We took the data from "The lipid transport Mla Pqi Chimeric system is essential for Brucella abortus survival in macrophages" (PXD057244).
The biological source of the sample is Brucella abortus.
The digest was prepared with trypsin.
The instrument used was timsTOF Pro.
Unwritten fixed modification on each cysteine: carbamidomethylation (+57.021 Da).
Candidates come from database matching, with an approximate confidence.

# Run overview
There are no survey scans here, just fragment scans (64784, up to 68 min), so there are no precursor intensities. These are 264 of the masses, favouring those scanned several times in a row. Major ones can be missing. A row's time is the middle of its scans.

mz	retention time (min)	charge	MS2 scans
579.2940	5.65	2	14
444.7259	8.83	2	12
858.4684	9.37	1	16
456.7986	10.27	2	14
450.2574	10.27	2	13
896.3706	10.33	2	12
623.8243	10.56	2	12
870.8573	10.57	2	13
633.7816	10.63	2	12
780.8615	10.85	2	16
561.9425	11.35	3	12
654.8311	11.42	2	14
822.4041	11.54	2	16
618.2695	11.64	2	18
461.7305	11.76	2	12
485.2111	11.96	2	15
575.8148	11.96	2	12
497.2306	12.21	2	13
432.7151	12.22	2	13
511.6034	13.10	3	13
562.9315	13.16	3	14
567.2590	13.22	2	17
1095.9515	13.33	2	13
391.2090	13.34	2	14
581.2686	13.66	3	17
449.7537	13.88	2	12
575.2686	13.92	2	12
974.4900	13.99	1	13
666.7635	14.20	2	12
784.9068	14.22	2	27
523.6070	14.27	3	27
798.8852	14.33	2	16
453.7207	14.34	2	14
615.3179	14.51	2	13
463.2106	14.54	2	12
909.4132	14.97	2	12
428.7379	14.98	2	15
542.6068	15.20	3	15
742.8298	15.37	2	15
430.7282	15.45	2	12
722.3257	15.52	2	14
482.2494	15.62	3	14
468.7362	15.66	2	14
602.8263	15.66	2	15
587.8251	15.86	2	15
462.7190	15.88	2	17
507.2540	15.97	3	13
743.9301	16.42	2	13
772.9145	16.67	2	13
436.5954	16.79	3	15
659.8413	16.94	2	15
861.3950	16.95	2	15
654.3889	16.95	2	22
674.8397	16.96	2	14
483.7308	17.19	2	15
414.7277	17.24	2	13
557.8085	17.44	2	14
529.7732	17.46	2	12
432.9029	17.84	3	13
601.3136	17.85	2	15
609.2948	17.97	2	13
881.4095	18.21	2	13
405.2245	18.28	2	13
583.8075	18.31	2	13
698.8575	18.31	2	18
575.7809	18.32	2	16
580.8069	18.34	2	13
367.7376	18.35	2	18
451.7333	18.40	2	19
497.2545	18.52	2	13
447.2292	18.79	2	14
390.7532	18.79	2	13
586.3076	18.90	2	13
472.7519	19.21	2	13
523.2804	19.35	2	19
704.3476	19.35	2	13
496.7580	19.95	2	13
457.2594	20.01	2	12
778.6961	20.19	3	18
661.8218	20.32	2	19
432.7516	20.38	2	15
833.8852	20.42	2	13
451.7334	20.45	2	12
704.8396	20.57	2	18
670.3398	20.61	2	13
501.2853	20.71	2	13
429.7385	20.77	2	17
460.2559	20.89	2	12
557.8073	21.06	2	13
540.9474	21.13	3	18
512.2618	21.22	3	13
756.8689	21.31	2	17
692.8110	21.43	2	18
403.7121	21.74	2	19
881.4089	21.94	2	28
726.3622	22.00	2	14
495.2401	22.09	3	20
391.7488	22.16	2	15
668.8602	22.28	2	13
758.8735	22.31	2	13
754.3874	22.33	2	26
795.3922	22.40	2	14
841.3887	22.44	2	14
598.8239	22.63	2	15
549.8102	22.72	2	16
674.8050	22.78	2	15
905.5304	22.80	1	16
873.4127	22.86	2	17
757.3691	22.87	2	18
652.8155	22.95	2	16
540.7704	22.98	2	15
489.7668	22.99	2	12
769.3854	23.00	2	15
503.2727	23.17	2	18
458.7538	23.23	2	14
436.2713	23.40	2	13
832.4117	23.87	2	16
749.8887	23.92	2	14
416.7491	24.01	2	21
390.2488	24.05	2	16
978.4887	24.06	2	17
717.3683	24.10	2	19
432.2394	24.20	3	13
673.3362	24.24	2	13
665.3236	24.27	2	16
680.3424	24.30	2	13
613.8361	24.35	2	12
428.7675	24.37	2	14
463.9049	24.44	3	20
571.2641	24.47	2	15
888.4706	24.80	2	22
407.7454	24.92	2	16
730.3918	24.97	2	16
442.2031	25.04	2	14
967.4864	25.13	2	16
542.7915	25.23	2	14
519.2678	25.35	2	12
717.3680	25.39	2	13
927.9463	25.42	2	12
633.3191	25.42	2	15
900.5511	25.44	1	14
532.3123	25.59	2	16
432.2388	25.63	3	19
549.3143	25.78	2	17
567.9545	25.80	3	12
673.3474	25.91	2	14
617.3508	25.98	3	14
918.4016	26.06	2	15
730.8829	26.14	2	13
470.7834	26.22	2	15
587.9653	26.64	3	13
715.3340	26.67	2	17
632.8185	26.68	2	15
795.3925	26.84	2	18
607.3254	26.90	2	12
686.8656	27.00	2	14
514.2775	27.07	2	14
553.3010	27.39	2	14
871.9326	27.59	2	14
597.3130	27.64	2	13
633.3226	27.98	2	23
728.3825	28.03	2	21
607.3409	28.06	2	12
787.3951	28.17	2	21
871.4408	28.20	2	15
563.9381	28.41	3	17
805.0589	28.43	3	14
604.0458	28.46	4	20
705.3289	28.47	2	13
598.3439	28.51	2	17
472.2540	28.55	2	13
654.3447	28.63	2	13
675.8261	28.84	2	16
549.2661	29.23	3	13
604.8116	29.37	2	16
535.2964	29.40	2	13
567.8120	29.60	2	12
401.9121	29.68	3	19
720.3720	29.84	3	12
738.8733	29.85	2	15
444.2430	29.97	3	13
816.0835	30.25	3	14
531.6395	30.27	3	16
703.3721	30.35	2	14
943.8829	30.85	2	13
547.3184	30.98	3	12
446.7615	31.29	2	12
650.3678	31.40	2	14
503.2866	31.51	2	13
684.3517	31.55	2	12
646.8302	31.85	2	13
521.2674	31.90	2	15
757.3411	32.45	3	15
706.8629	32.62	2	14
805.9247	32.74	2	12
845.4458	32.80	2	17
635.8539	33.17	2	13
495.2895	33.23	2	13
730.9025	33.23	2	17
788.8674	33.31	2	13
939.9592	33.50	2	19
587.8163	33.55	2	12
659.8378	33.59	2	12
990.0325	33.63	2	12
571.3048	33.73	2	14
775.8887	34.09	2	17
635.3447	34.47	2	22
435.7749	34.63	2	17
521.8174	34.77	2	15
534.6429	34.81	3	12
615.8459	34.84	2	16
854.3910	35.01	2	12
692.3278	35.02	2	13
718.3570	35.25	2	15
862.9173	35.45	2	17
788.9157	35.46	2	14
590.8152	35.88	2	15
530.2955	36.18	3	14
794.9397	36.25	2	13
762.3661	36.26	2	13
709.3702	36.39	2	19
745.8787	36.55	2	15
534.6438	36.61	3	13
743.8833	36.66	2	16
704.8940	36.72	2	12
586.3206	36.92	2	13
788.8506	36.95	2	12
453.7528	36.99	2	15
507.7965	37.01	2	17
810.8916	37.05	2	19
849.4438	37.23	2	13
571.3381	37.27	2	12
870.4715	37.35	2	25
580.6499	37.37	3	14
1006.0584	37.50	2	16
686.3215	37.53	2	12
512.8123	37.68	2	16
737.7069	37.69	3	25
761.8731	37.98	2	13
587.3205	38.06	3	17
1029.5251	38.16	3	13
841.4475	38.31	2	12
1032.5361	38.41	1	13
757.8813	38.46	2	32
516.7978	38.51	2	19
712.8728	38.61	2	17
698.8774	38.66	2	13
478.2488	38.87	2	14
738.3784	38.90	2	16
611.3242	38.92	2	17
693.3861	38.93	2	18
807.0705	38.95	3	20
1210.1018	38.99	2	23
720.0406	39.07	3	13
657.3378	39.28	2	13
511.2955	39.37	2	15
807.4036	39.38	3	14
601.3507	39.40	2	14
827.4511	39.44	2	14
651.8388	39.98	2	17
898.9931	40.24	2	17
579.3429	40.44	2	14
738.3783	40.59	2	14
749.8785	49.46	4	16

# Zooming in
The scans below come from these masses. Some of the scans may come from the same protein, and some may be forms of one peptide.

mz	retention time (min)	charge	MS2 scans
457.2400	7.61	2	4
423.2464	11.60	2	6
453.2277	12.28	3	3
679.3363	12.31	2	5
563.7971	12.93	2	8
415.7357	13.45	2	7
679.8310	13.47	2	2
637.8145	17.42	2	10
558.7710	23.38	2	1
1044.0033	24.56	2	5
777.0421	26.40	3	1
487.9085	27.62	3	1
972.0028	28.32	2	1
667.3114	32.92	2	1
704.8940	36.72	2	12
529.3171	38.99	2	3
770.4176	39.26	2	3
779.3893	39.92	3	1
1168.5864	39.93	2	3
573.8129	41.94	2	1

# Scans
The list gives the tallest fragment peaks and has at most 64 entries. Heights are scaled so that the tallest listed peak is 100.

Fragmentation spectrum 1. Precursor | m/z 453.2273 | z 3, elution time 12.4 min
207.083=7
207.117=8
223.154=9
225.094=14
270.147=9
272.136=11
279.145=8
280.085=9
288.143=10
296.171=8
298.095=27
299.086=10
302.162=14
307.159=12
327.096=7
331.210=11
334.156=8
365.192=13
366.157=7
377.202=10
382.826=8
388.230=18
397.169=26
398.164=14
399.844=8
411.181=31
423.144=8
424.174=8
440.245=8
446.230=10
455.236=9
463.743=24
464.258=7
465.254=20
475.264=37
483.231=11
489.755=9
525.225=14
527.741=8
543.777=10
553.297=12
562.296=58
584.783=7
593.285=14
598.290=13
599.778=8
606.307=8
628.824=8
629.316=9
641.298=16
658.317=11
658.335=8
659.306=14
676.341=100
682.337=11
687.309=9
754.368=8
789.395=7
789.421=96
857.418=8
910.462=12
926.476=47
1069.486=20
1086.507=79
Annotated peaks: [(331.21, "y3"), (388.23, "y4"), (475.26, "y5"), (562.30, "y6"), (676.34, "y7"), (789.42, "y8"), (926.48, "y9"), (463.74, "y9^2"), (1086.51, "y10"), (593.29, "y11^2"), (628.82, "y12^2"), (682.34, "b6"), (658.34, "y7-18"), (659.31, "y7-17"), (455.24, "y9-17^2"), (1069.49, "y10-17"), (584.78, "y11-17^2"), (298.10, "internal CH"), (365.19, "internal HLN"), (411.18, "internal CHL"), (525.23, "internal CHLN")]
Top hit: TAVCHLNSSGGVR
Match probability: 99%
Could also be: n/a
From: Lipoprotein (BruAb1_1291, Q57CK6)

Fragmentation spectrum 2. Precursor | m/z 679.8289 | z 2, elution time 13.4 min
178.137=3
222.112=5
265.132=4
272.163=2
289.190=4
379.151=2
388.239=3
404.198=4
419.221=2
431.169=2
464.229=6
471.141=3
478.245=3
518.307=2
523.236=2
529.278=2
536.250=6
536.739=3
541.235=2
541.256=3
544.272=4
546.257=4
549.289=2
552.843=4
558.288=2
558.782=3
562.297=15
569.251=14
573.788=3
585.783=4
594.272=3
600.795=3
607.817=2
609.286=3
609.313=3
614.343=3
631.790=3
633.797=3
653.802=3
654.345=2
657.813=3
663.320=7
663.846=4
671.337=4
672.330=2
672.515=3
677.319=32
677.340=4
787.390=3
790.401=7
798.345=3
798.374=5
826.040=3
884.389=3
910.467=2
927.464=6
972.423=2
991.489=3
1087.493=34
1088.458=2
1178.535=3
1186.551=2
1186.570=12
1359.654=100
Relative to scan 1, this peptide measures about 0.98 Da heavier. Recurring here: that scan's y6. Moved by the same mass, divided by the ion's charge: scan 1's y7 to 677.32, y8 to 790.40, y9 to 927.46, y9^2 to 464.23, y10 to 1087.49.
Annotated peaks: [(562.30, "y6"), (677.32, "y7"), (790.40, "y8"), (927.46, "y9"), (464.23, "y9^2"), (1087.49, "y10"), (1186.57, "y11"), (272.16, "b3"), (569.25, "b5"), (884.39, "b8"), (541.26, "a5")]
Top hit: TAVCHLN(deam)SSGGVR
Match probability: 99%
Could also be: n/a
From: Lipoprotein (BruAb1_1291, Q57CK6)

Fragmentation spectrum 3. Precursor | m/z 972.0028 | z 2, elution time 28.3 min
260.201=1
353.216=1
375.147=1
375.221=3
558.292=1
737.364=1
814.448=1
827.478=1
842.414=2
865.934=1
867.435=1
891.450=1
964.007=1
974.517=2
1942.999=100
Annotated peaks: [(260.20, "y2"), (737.36, "y15^2"), (865.93, "y18^2"), (827.48, "b8"), (842.41, "b18^2")]
Top hit: VISAVNSRPGAGGGMDVDLK
Match probability: 90%
Could also be: n/a
From: Lipoprotein (BruAb1_1291, Q57CK6)

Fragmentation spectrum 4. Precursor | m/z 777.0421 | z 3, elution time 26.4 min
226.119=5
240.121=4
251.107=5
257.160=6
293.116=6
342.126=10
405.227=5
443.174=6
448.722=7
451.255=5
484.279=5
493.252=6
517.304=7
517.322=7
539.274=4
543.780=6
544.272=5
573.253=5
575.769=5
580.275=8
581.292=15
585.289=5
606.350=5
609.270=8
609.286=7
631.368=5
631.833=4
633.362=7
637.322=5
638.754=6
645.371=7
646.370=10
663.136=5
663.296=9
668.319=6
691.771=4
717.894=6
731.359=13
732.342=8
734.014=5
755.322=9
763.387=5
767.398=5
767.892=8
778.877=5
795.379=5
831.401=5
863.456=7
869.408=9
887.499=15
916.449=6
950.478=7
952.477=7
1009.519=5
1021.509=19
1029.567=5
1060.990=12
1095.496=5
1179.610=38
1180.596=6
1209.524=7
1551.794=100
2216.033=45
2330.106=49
Annotated peaks: [(633.36, "y5"), (863.46, "y7"), (950.48, "y8"), (1021.51, "y9"), (731.36, "y13^2"), (831.40, "y15^2"), (916.45, "y17^2"), (2216.03, "y21"), (668.32, "b7"), (1209.52, "b12")]
Top hit: IPGDDLGAEPEDVASTETQEKK
Match probability: 90%
Could also be: n/a
From: Ribosome maturation factor RimP (rimP, Q57AA3)

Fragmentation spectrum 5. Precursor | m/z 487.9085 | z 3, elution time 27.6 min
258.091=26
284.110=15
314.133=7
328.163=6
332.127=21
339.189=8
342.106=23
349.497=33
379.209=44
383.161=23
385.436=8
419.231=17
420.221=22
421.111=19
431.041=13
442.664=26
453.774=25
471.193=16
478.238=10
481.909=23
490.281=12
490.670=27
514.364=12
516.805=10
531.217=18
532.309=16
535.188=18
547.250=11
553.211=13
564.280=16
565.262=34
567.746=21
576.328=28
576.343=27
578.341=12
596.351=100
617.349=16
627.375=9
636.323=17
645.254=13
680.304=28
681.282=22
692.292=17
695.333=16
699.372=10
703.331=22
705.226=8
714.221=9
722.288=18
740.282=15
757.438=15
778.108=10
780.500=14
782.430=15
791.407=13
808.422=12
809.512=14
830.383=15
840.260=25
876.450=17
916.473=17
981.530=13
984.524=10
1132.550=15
Annotated peaks: [(596.35, "y6"), (782.43, "y7"), (478.24, "b4"), (565.26, "b5"), (314.13, "b3-17"), (547.25, "b5-18"), (481.91, "precursor-18^3")]
Top hit: KSDFSDWAGHIAK
Match probability: 90%
Could also be: n/a
From: Ribosome maturation factor RimP (rimP, Q57AA3)

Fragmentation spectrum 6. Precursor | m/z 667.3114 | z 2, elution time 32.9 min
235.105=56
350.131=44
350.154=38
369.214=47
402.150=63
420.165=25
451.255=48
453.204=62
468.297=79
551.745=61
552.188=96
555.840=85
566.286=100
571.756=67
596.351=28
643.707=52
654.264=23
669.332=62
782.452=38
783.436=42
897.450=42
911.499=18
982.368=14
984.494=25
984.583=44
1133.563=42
Annotated peaks: [(468.30, "y4"), (596.35, "y6"), (897.45, "y8"), (984.49, "y9"), (566.29, "y10^2"), (350.13, "b3"), (552.19, "b5")]
Top hit: SDFSDWAGHIAK
Match probability: 99%
Could also be: n/a
From: Ribosome maturation factor RimP (rimP, Q57AA3)

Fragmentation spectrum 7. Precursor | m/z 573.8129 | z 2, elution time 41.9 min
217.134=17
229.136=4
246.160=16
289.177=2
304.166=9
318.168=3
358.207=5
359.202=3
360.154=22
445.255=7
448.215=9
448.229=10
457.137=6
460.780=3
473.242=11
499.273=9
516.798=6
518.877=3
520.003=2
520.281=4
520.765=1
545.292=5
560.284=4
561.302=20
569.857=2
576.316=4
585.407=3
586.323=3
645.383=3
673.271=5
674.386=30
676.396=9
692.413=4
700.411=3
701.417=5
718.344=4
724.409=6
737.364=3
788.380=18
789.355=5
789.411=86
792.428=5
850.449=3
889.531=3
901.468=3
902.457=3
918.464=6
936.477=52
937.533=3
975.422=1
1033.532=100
Annotated peaks: [(246.16, "y2"), (448.22, "y4"), (561.30, "y5"), (674.39, "y6"), (789.41, "y7"), (936.48, "y8"), (1033.53, "y9"), (358.21, "b3"), (473.24, "b4"), (586.32, "b5"), (901.47, "b8"), (918.46, "y8-18"), (360.15, "internal PFD")]
Top hit: IPFDLISDAR
Match probability: 99%
Could also be: n/a
From: Ribosome maturation factor RimP (rimP, Q57AA3)

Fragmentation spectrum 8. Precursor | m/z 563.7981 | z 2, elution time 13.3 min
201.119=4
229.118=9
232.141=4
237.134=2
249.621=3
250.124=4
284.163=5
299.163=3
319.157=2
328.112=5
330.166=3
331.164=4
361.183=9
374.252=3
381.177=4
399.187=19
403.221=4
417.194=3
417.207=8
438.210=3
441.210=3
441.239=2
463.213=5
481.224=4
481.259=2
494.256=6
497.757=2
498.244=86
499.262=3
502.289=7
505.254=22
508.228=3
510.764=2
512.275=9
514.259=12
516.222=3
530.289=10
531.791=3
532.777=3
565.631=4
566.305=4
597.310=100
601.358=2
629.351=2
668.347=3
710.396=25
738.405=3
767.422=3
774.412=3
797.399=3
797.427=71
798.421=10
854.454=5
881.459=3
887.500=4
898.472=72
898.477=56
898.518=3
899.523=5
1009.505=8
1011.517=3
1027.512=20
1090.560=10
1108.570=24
Annotated peaks: [(232.14, "y2"), (361.18, "y3"), (498.24, "y4"), (597.31, "y5"), (299.16, "y5^2"), (710.40, "y6"), (797.43, "y7"), (898.47, "y8"), (1027.51, "y9"), (514.26, "y9^2"), (229.12, "b2"), (330.17, "b3"), (417.19, "b4"), (530.29, "b5"), (629.35, "b6"), (1009.51, "y9-18"), (505.25, "y9-18^2"), (399.19, "b4-18"), (512.28, "b5-18"), (502.29, "a5"), (601.36, "a6"), (237.13, "internal VH")]
Top hit: VETSIVHEGR
Match probability: 99%
Could also be: n/a
From: Ribosome maturation factor RimP (rimP, Q57AA3)

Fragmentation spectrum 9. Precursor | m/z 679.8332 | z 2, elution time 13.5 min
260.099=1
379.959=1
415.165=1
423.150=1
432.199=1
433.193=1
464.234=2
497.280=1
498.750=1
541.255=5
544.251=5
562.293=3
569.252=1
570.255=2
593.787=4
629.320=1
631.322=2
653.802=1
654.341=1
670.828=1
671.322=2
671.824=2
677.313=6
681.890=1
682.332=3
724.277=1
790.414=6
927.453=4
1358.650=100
Same precursor as scan 2 and at about the same time. The peaks in common include that scan's b5, y6, y7, y8, y9 and y9^2.
Annotated peaks: [(562.29, "y6"), (677.31, "y7"), (790.41, "y8"), (927.45, "y9"), (464.23, "y9^2"), (544.25, "y10^2"), (593.79, "y11^2"), (432.20, "b4"), (569.25, "b5"), (682.33, "b6"), (541.26, "a5"), (654.34, "a6"), (670.83, "precursor-18^2"), (671.32, "precursor-17^2"), (1358.65, "precursor"), (671.82, "precursor-17^2 M+1")]
Top hit: TAVCHLN(deam)SSGGVR
Match probability: 98%
Could also be: n/a
From: Lipoprotein (BruAb1_1291, Q57CK6)

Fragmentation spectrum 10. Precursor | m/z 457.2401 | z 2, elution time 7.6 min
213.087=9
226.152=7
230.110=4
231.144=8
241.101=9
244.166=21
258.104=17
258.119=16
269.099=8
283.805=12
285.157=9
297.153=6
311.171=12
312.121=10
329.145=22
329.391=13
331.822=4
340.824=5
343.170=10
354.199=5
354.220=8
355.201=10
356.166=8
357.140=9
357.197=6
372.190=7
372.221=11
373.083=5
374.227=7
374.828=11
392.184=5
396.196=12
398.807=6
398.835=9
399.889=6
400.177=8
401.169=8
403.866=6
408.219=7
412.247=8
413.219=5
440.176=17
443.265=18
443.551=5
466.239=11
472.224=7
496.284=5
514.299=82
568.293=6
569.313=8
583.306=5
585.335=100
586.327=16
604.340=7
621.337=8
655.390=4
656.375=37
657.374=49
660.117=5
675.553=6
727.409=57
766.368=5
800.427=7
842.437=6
Annotated peaks: [(244.17, "y2"), (372.22, "y3"), (443.27, "y4"), (514.30, "y5"), (585.34, "y6"), (656.38, "y7"), (727.41, "y8"), (842.44, "y9"), (258.10, "b3"), (329.15, "b4"), (400.18, "b5"), (355.20, "y3-17"), (230.11, "a3"), (372.19, "a5"), (285.16, "internal AAAA"), (297.15, "internal AQP")]
Top hit: ADAAAAAQPK
Match probability: 99%
Could also be: n/a
From: Lipoprotein (BruAb1_1291, Q57CK6)

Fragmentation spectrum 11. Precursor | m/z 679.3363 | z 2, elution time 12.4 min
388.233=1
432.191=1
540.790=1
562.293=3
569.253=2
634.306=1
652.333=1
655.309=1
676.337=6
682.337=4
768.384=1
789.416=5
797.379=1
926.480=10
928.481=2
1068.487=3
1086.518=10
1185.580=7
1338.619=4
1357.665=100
The same neutral mass as scan 1, at another charge and at about the same time. The peaks in common include that scan's b6, y4, y6, y7, y8, y9 and y10.
Annotated peaks: [(388.23, "y4"), (562.29, "y6"), (676.34, "y7"), (789.42, "y8"), (926.48, "y9"), (1086.52, "y10"), (1185.58, "y11"), (432.19, "b4"), (569.25, "b5"), (682.34, "b6"), (1068.49, "y10-18"), (1357.67, "precursor")]
Top hit: TAVCHLNSSGGVR
Match probability: 99%
Could also be: n/a
From: Lipoprotein (BruAb1_1291, Q57CK6)

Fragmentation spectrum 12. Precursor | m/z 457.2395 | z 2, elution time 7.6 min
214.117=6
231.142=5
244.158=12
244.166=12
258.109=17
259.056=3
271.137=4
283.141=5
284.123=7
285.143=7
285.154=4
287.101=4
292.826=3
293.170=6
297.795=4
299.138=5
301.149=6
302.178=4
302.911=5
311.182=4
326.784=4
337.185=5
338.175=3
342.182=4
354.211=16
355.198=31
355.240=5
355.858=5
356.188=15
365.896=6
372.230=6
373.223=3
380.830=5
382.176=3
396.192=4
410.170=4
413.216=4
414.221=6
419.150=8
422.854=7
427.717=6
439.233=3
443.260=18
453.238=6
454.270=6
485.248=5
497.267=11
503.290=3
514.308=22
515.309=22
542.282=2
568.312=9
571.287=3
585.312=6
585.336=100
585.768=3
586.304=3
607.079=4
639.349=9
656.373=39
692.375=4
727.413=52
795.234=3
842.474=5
Same precursor as scan 10 and at about the same time. Shared peaks include that scan's b3, y2, y3, y4, y5, y6, y7 and y8.
Annotated peaks: [(244.17, "y2"), (372.23, "y3"), (443.26, "y4"), (514.31, "y5"), (585.34, "y6"), (293.17, "y6^2"), (656.37, "y7"), (727.41, "y8"), (258.11, "b3"), (354.21, "y3-18"), (355.20, "y3-17"), (497.27, "y5-17"), (568.31, "y6-17"), (639.35, "y7-17"), (413.22, "y9-17^2"), (382.18, "b5-18"), (214.12, "internal AAA"), (285.15, "internal AAAA")]
Top hit: ADAAAAAQPK
Match probability: 99%
Could also be: n/a
From: Lipoprotein (BruAb1_1291, Q57CK6)

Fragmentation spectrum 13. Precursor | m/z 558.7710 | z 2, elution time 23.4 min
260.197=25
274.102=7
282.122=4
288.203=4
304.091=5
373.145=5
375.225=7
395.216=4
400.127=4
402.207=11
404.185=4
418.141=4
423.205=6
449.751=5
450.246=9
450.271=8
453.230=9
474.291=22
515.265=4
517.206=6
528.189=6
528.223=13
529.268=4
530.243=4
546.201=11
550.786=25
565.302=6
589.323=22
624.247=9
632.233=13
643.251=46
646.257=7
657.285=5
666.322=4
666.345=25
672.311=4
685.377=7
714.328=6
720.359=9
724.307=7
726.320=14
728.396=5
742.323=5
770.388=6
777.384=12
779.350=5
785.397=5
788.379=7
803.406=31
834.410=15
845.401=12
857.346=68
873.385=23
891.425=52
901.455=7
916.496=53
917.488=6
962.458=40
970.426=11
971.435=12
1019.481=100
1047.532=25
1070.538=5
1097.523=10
Annotated peaks: [(260.20, "y2"), (375.23, "y3"), (474.29, "y4"), (589.32, "y5"), (720.36, "y6"), (777.38, "y7"), (834.41, "y8"), (891.43, "y9"), (962.46, "y10"), (1019.48, "y11"), (528.22, "b7"), (643.25, "b8"), (742.32, "b9"), (857.35, "b10"), (970.43, "b11"), (724.31, "b9-18"), (714.33, "a9"), (971.44, "b11 M+1")]
Top hit: PGAGGGMDVDLK
Match probability: 99%
Could also be: n/a
From: Lipoprotein (BruAb1_1291, Q57CK6)

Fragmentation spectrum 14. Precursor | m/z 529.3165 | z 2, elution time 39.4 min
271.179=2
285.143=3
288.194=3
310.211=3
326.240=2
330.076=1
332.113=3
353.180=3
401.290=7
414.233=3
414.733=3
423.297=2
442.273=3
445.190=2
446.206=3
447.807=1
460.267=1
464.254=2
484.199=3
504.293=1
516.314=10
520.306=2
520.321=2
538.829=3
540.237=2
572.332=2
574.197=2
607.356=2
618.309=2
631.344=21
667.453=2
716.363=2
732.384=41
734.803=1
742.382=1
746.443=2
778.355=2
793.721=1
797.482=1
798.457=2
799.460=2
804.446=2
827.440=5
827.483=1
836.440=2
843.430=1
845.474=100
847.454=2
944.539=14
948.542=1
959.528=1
Annotated peaks: [(401.29, "y3"), (516.31, "y4"), (631.34, "y5"), (732.38, "y6"), (845.47, "y7"), (944.54, "y8"), (326.24, "b3"), (271.18, "y2-17"), (414.23, "y7-18^2"), (414.73, "y7-17^2"), (464.25, "y8-17^2"), (520.31, "precursor-18^2"), (445.19, "internal LTDD")]
Top hit: LVLTDDLIR
Match probability: 99%
Could also be: n/a
From: Ribosome maturation factor RimP (rimP, Q57AA3)

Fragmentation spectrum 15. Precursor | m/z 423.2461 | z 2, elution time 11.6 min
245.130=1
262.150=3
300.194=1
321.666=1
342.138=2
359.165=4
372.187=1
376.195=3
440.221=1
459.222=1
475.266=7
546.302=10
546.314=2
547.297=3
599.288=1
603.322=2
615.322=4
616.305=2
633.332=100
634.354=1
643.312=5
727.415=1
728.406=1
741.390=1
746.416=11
Annotated peaks: [(262.15, "y2"), (376.20, "y3"), (475.27, "y4"), (546.30, "y5"), (633.33, "y6"), (746.42, "y7"), (300.19, "b3"), (359.17, "y3-17"), (615.32, "y6-18"), (616.31, "y6-17"), (728.41, "y7-18"), (372.19, "internal SAVN")]
Top hit: VISAVNSR
Match probability: 99%
Could also be: n/a
From: Lipoprotein (BruAb1_1291, Q57CK6)

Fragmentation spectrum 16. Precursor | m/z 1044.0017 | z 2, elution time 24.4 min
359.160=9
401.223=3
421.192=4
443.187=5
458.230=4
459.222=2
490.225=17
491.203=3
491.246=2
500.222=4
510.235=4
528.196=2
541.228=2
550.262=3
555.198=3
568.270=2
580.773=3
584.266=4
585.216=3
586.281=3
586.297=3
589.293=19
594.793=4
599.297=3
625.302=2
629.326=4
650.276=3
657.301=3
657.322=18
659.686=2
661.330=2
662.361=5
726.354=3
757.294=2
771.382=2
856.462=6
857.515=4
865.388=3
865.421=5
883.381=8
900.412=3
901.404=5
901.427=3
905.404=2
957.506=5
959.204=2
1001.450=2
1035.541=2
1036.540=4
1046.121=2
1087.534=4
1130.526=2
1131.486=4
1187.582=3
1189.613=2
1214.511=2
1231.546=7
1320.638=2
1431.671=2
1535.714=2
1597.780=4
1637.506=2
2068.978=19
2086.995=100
Annotated peaks: [(490.23, "y4"), (589.29, "y5"), (856.46, "y8"), (957.51, "y9"), (1187.58, "y11"), (359.16, "b3"), (458.23, "b4"), (586.28, "b5"), (657.32, "b6"), (900.41, "b8"), (1001.45, "b9"), (1231.55, "b11"), (1597.78, "b15"), (568.27, "b5-18"), (883.38, "b8-17"), (1214.51, "b11-17"), (629.33, "a6"), (2087.00, "precursor"), (443.19, "internal QANE")]
Top hit: TEQVQANETETPVAVADER
Match probability: 99%
Could also be: n/a
From: Ribosome maturation factor RimP (rimP, Q57AA3)

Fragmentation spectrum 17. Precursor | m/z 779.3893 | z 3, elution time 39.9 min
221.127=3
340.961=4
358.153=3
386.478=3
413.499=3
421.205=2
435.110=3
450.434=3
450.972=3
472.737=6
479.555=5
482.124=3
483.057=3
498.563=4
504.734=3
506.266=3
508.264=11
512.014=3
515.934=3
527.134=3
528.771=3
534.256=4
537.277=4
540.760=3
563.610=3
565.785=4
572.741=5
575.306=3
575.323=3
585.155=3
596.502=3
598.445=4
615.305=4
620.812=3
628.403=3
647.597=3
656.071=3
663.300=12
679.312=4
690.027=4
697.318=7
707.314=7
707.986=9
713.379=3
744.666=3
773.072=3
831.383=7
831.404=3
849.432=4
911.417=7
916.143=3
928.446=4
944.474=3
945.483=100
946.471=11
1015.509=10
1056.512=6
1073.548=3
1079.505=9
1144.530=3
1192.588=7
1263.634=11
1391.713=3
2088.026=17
Annotated peaks: [(575.32, "y6"), (945.48, "y9"), (1073.55, "y10"), (537.28, "y10^2"), (713.38, "y14^2"), (2088.03, "y20"), (534.26, "b5"), (697.32, "b6"), (911.42, "b8"), (1079.51, "b10"), (1192.59, "b11"), (1263.63, "b12"), (831.40, "y8-17"), (928.45, "y9-17"), (1056.51, "y10-17"), (528.77, "y10-17^2"), (620.81, "y12-17^2"), (679.31, "b6-18"), (221.13, "a2"), (663.30, "internal PTSYVD")]
Top hit: FTPTSYVDPALAQPCITAAANK
Match probability: 90%
Could also be: n/a
From: Lipoprotein (BruAb1_1291, Q57CK6)

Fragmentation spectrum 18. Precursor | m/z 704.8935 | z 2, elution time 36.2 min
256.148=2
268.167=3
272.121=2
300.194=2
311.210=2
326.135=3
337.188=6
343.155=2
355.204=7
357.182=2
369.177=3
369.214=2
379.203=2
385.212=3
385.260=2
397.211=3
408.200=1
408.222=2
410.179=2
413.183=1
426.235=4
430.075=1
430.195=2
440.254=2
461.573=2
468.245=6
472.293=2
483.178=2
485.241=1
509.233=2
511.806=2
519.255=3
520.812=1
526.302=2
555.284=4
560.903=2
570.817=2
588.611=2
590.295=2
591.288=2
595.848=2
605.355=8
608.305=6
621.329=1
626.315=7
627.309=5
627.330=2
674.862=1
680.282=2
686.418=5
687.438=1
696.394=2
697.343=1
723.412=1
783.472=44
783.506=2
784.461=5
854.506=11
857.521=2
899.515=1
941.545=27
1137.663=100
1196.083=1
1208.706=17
Annotated peaks: [(385.26, "y3"), (472.29, "y4"), (686.42, "y6"), (783.47, "y7"), (854.51, "y8"), (941.55, "y9"), (520.81, "y10^2"), (1137.66, "y11"), (1208.71, "y12"), (272.12, "b3"), (369.18, "b4"), (468.25, "b5"), (555.28, "b6"), (626.32, "b7"), (511.81, "y10-18^2"), (595.85, "y12-18^2"), (608.31, "b7-18"), (440.25, "a5"), (696.39, "precursor-17^2"), (268.17, "internal APV"), (397.21, "internal EAPV")]
Top hit: AEAPVSAPTISLPR
Match probability: 99%
Could also be: n/a
From: Lipoprotein (BruAb1_1291, Q57CK6)

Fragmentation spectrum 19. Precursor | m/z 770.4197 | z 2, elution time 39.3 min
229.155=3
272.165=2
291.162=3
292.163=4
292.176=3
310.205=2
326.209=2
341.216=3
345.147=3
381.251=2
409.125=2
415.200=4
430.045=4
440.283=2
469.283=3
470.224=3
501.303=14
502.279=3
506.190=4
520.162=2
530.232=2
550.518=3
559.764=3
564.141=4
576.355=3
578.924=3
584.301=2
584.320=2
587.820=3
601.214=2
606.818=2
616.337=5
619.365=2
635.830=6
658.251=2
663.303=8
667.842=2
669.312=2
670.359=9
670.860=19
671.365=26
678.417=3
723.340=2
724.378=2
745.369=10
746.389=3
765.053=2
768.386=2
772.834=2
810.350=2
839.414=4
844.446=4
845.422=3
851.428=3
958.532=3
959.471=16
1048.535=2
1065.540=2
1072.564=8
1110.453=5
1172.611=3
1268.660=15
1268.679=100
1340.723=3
Annotated peaks: [(291.16, "y3"), (501.30, "y5"), (616.34, "y6"), (745.37, "y7"), (844.45, "y8"), (959.47, "y9"), (1072.56, "y10"), (1268.68, "y12"), (670.36, "y13^2"), (272.17, "b3"), (381.25, "internal APVL")]
Top hit: TVAPVLDVEDPISGK
Match probability: 99%
Could also be: n/a
From: Ribosome maturation factor RimP (rimP, Q57AA3)

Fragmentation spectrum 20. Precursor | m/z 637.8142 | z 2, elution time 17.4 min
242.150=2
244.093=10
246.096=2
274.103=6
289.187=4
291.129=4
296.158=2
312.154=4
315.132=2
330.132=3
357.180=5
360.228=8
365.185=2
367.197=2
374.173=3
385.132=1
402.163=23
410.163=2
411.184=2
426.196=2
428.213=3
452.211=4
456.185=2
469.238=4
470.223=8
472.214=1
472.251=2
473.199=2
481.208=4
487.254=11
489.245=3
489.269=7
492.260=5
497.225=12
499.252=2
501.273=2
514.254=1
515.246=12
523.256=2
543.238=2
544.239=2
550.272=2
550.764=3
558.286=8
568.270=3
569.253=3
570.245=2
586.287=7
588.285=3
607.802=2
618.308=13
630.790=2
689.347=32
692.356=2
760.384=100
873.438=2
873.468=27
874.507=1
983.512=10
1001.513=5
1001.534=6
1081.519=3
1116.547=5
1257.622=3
Annotated peaks: [(289.19, "y3"), (360.23, "y4"), (489.27, "y5"), (618.31, "y6"), (689.35, "y7"), (760.38, "y8"), (873.47, "y9"), (1001.53, "y10"), (501.27, "y10^2"), (1116.55, "y11"), (274.10, "b3"), (402.16, "b4"), (515.25, "b5"), (586.29, "b6"), (983.51, "y10-18"), (492.26, "y10-18^2"), (550.27, "y11-17^2"), (385.13, "b4-17"), (568.27, "b6-18"), (569.25, "b6-17"), (487.25, "a5"), (558.29, "a6"), (242.15, "internal QI"), (244.09, "internal DQ"), (315.13, "internal ADQ"), (330.13, "internal AEE"), (357.18, "internal DQI"), (428.21, "internal ADQI")]
Top hit: SADQIAAEEAAAK
Match probability: 99%
Could also be: n/a
From: Lipoprotein (BruAb1_1291, Q57CK6)

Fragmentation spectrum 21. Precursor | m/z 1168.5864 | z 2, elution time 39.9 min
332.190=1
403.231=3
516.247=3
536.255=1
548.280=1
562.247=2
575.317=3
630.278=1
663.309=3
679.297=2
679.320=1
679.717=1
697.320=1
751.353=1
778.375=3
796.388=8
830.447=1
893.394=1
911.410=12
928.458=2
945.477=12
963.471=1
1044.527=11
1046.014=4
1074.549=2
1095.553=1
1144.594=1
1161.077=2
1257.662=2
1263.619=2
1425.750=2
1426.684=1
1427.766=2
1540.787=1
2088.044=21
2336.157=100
The same neutral mass as scan 17, in a different charge state and at about the same time. The peaks in common include that scan's b6, b8, b12, y6, y9 and y20.
Annotated peaks: [(332.19, "y3"), (403.23, "y4"), (575.32, "y6"), (945.48, "y9"), (1144.59, "y11"), (1257.66, "y12"), (1425.75, "y14"), (1540.79, "y15"), (2088.04, "y20"), (1044.53, "y20^2"), (697.32, "b6"), (796.39, "b7"), (911.41, "b8"), (1263.62, "b12"), (928.46, "y9-17"), (516.25, "b5-18"), (778.38, "b7-18"), (893.39, "b8-18"), (2336.16, "precursor")]
Top hit: FTPTSYVDPALAQPCITAAANK
Match probability: 99%
Could also be: n/a
From: Lipoprotein (BruAb1_1291, Q57CK6)

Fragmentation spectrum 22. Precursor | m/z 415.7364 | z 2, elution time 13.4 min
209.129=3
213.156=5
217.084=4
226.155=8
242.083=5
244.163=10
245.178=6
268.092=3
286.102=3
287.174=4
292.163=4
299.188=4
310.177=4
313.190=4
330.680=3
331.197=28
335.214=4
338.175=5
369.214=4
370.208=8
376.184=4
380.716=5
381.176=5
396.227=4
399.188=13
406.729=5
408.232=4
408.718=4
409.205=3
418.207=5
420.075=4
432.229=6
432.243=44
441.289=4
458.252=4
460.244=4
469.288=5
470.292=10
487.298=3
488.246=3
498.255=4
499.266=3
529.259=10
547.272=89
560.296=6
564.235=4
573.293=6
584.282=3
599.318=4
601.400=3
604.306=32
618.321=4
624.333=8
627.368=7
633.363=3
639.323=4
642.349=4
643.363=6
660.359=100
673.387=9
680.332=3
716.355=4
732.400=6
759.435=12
Annotated peaks: [(244.16, "y2"), (331.20, "y3"), (432.24, "y4"), (547.27, "y5"), (660.36, "y6"), (330.68, "y6^2"), (759.44, "y7"), (226.16, "y2-18"), (313.19, "y3-18"), (529.26, "y5-18"), (642.35, "y6-18"), (406.73, "precursor-18^2"), (217.08, "internal DT")]
Top hit: AVIDTSPK
Match probability: 99%
Could also be: n/a
From: Lipoprotein (BruAb1_1291, Q57CK6)

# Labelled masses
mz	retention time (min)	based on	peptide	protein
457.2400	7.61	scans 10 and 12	ADAAAAAQPK	Lipoprotein (Q57CK6)
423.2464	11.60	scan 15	VISAVNSR	Lipoprotein (Q57CK6)
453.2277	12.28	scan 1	TAVCHLNSSGGVR	Lipoprotein (Q57CK6)
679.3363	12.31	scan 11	TAVCHLNSSGGVR	Lipoprotein (Q57CK6)
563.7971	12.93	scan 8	VETSIVHEGR	rimP
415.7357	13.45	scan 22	AVIDTSPK	Lipoprotein (Q57CK6)
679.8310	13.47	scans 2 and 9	TAVCHLN(deam)SSGGVR	Lipoprotein (Q57CK6)
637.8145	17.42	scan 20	SADQIAAEEAAAK	Lipoprotein (Q57CK6)
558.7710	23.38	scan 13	PGAGGGMDVDLK	Lipoprotein (Q57CK6)
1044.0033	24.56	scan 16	TEQVQANETETPVAVADER	rimP
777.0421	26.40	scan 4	IPGDDLGAEPEDVASTETQEKK	rimP
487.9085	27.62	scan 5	KSDFSDWAGHIAK	rimP
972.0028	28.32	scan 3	VISAVNSRPGAGGGMDVDLK	Lipoprotein (Q57CK6)
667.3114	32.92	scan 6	SDFSDWAGHIAK	rimP
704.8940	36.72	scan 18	AEAPVSAPTISLPR	Lipoprotein (Q57CK6)
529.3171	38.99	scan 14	LVLTDDLIR	rimP
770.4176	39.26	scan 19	TVAPVLDVEDPISGK	rimP
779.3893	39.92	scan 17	FTPTSYVDPALAQPCITAAANK	Lipoprotein (Q57CK6)
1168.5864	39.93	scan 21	FTPTSYVDPALAQPCITAAANK	Lipoprotein (Q57CK6)
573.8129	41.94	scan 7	IPFDLISDAR	rimP

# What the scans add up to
- Scans 1, 2, 3, 9, 10, 11, 12, 13, 15, 17, 18, 20, 21 and 22: 9 peptides of Lipoprotein (BruAb1_1291, Q57CK6). These scans cover residues 38-73, 80-99 and 104-147 of its 155 residues.
- Scans 4, 5, 6, 7, 8, 14, 16 and 19: 8 peptides of Ribosome maturation factor RimP (rimP, Q57AA3). These scans cover residues 2-20, 81-95, 112-134, 166-184 and 198-219 of its 219 residues.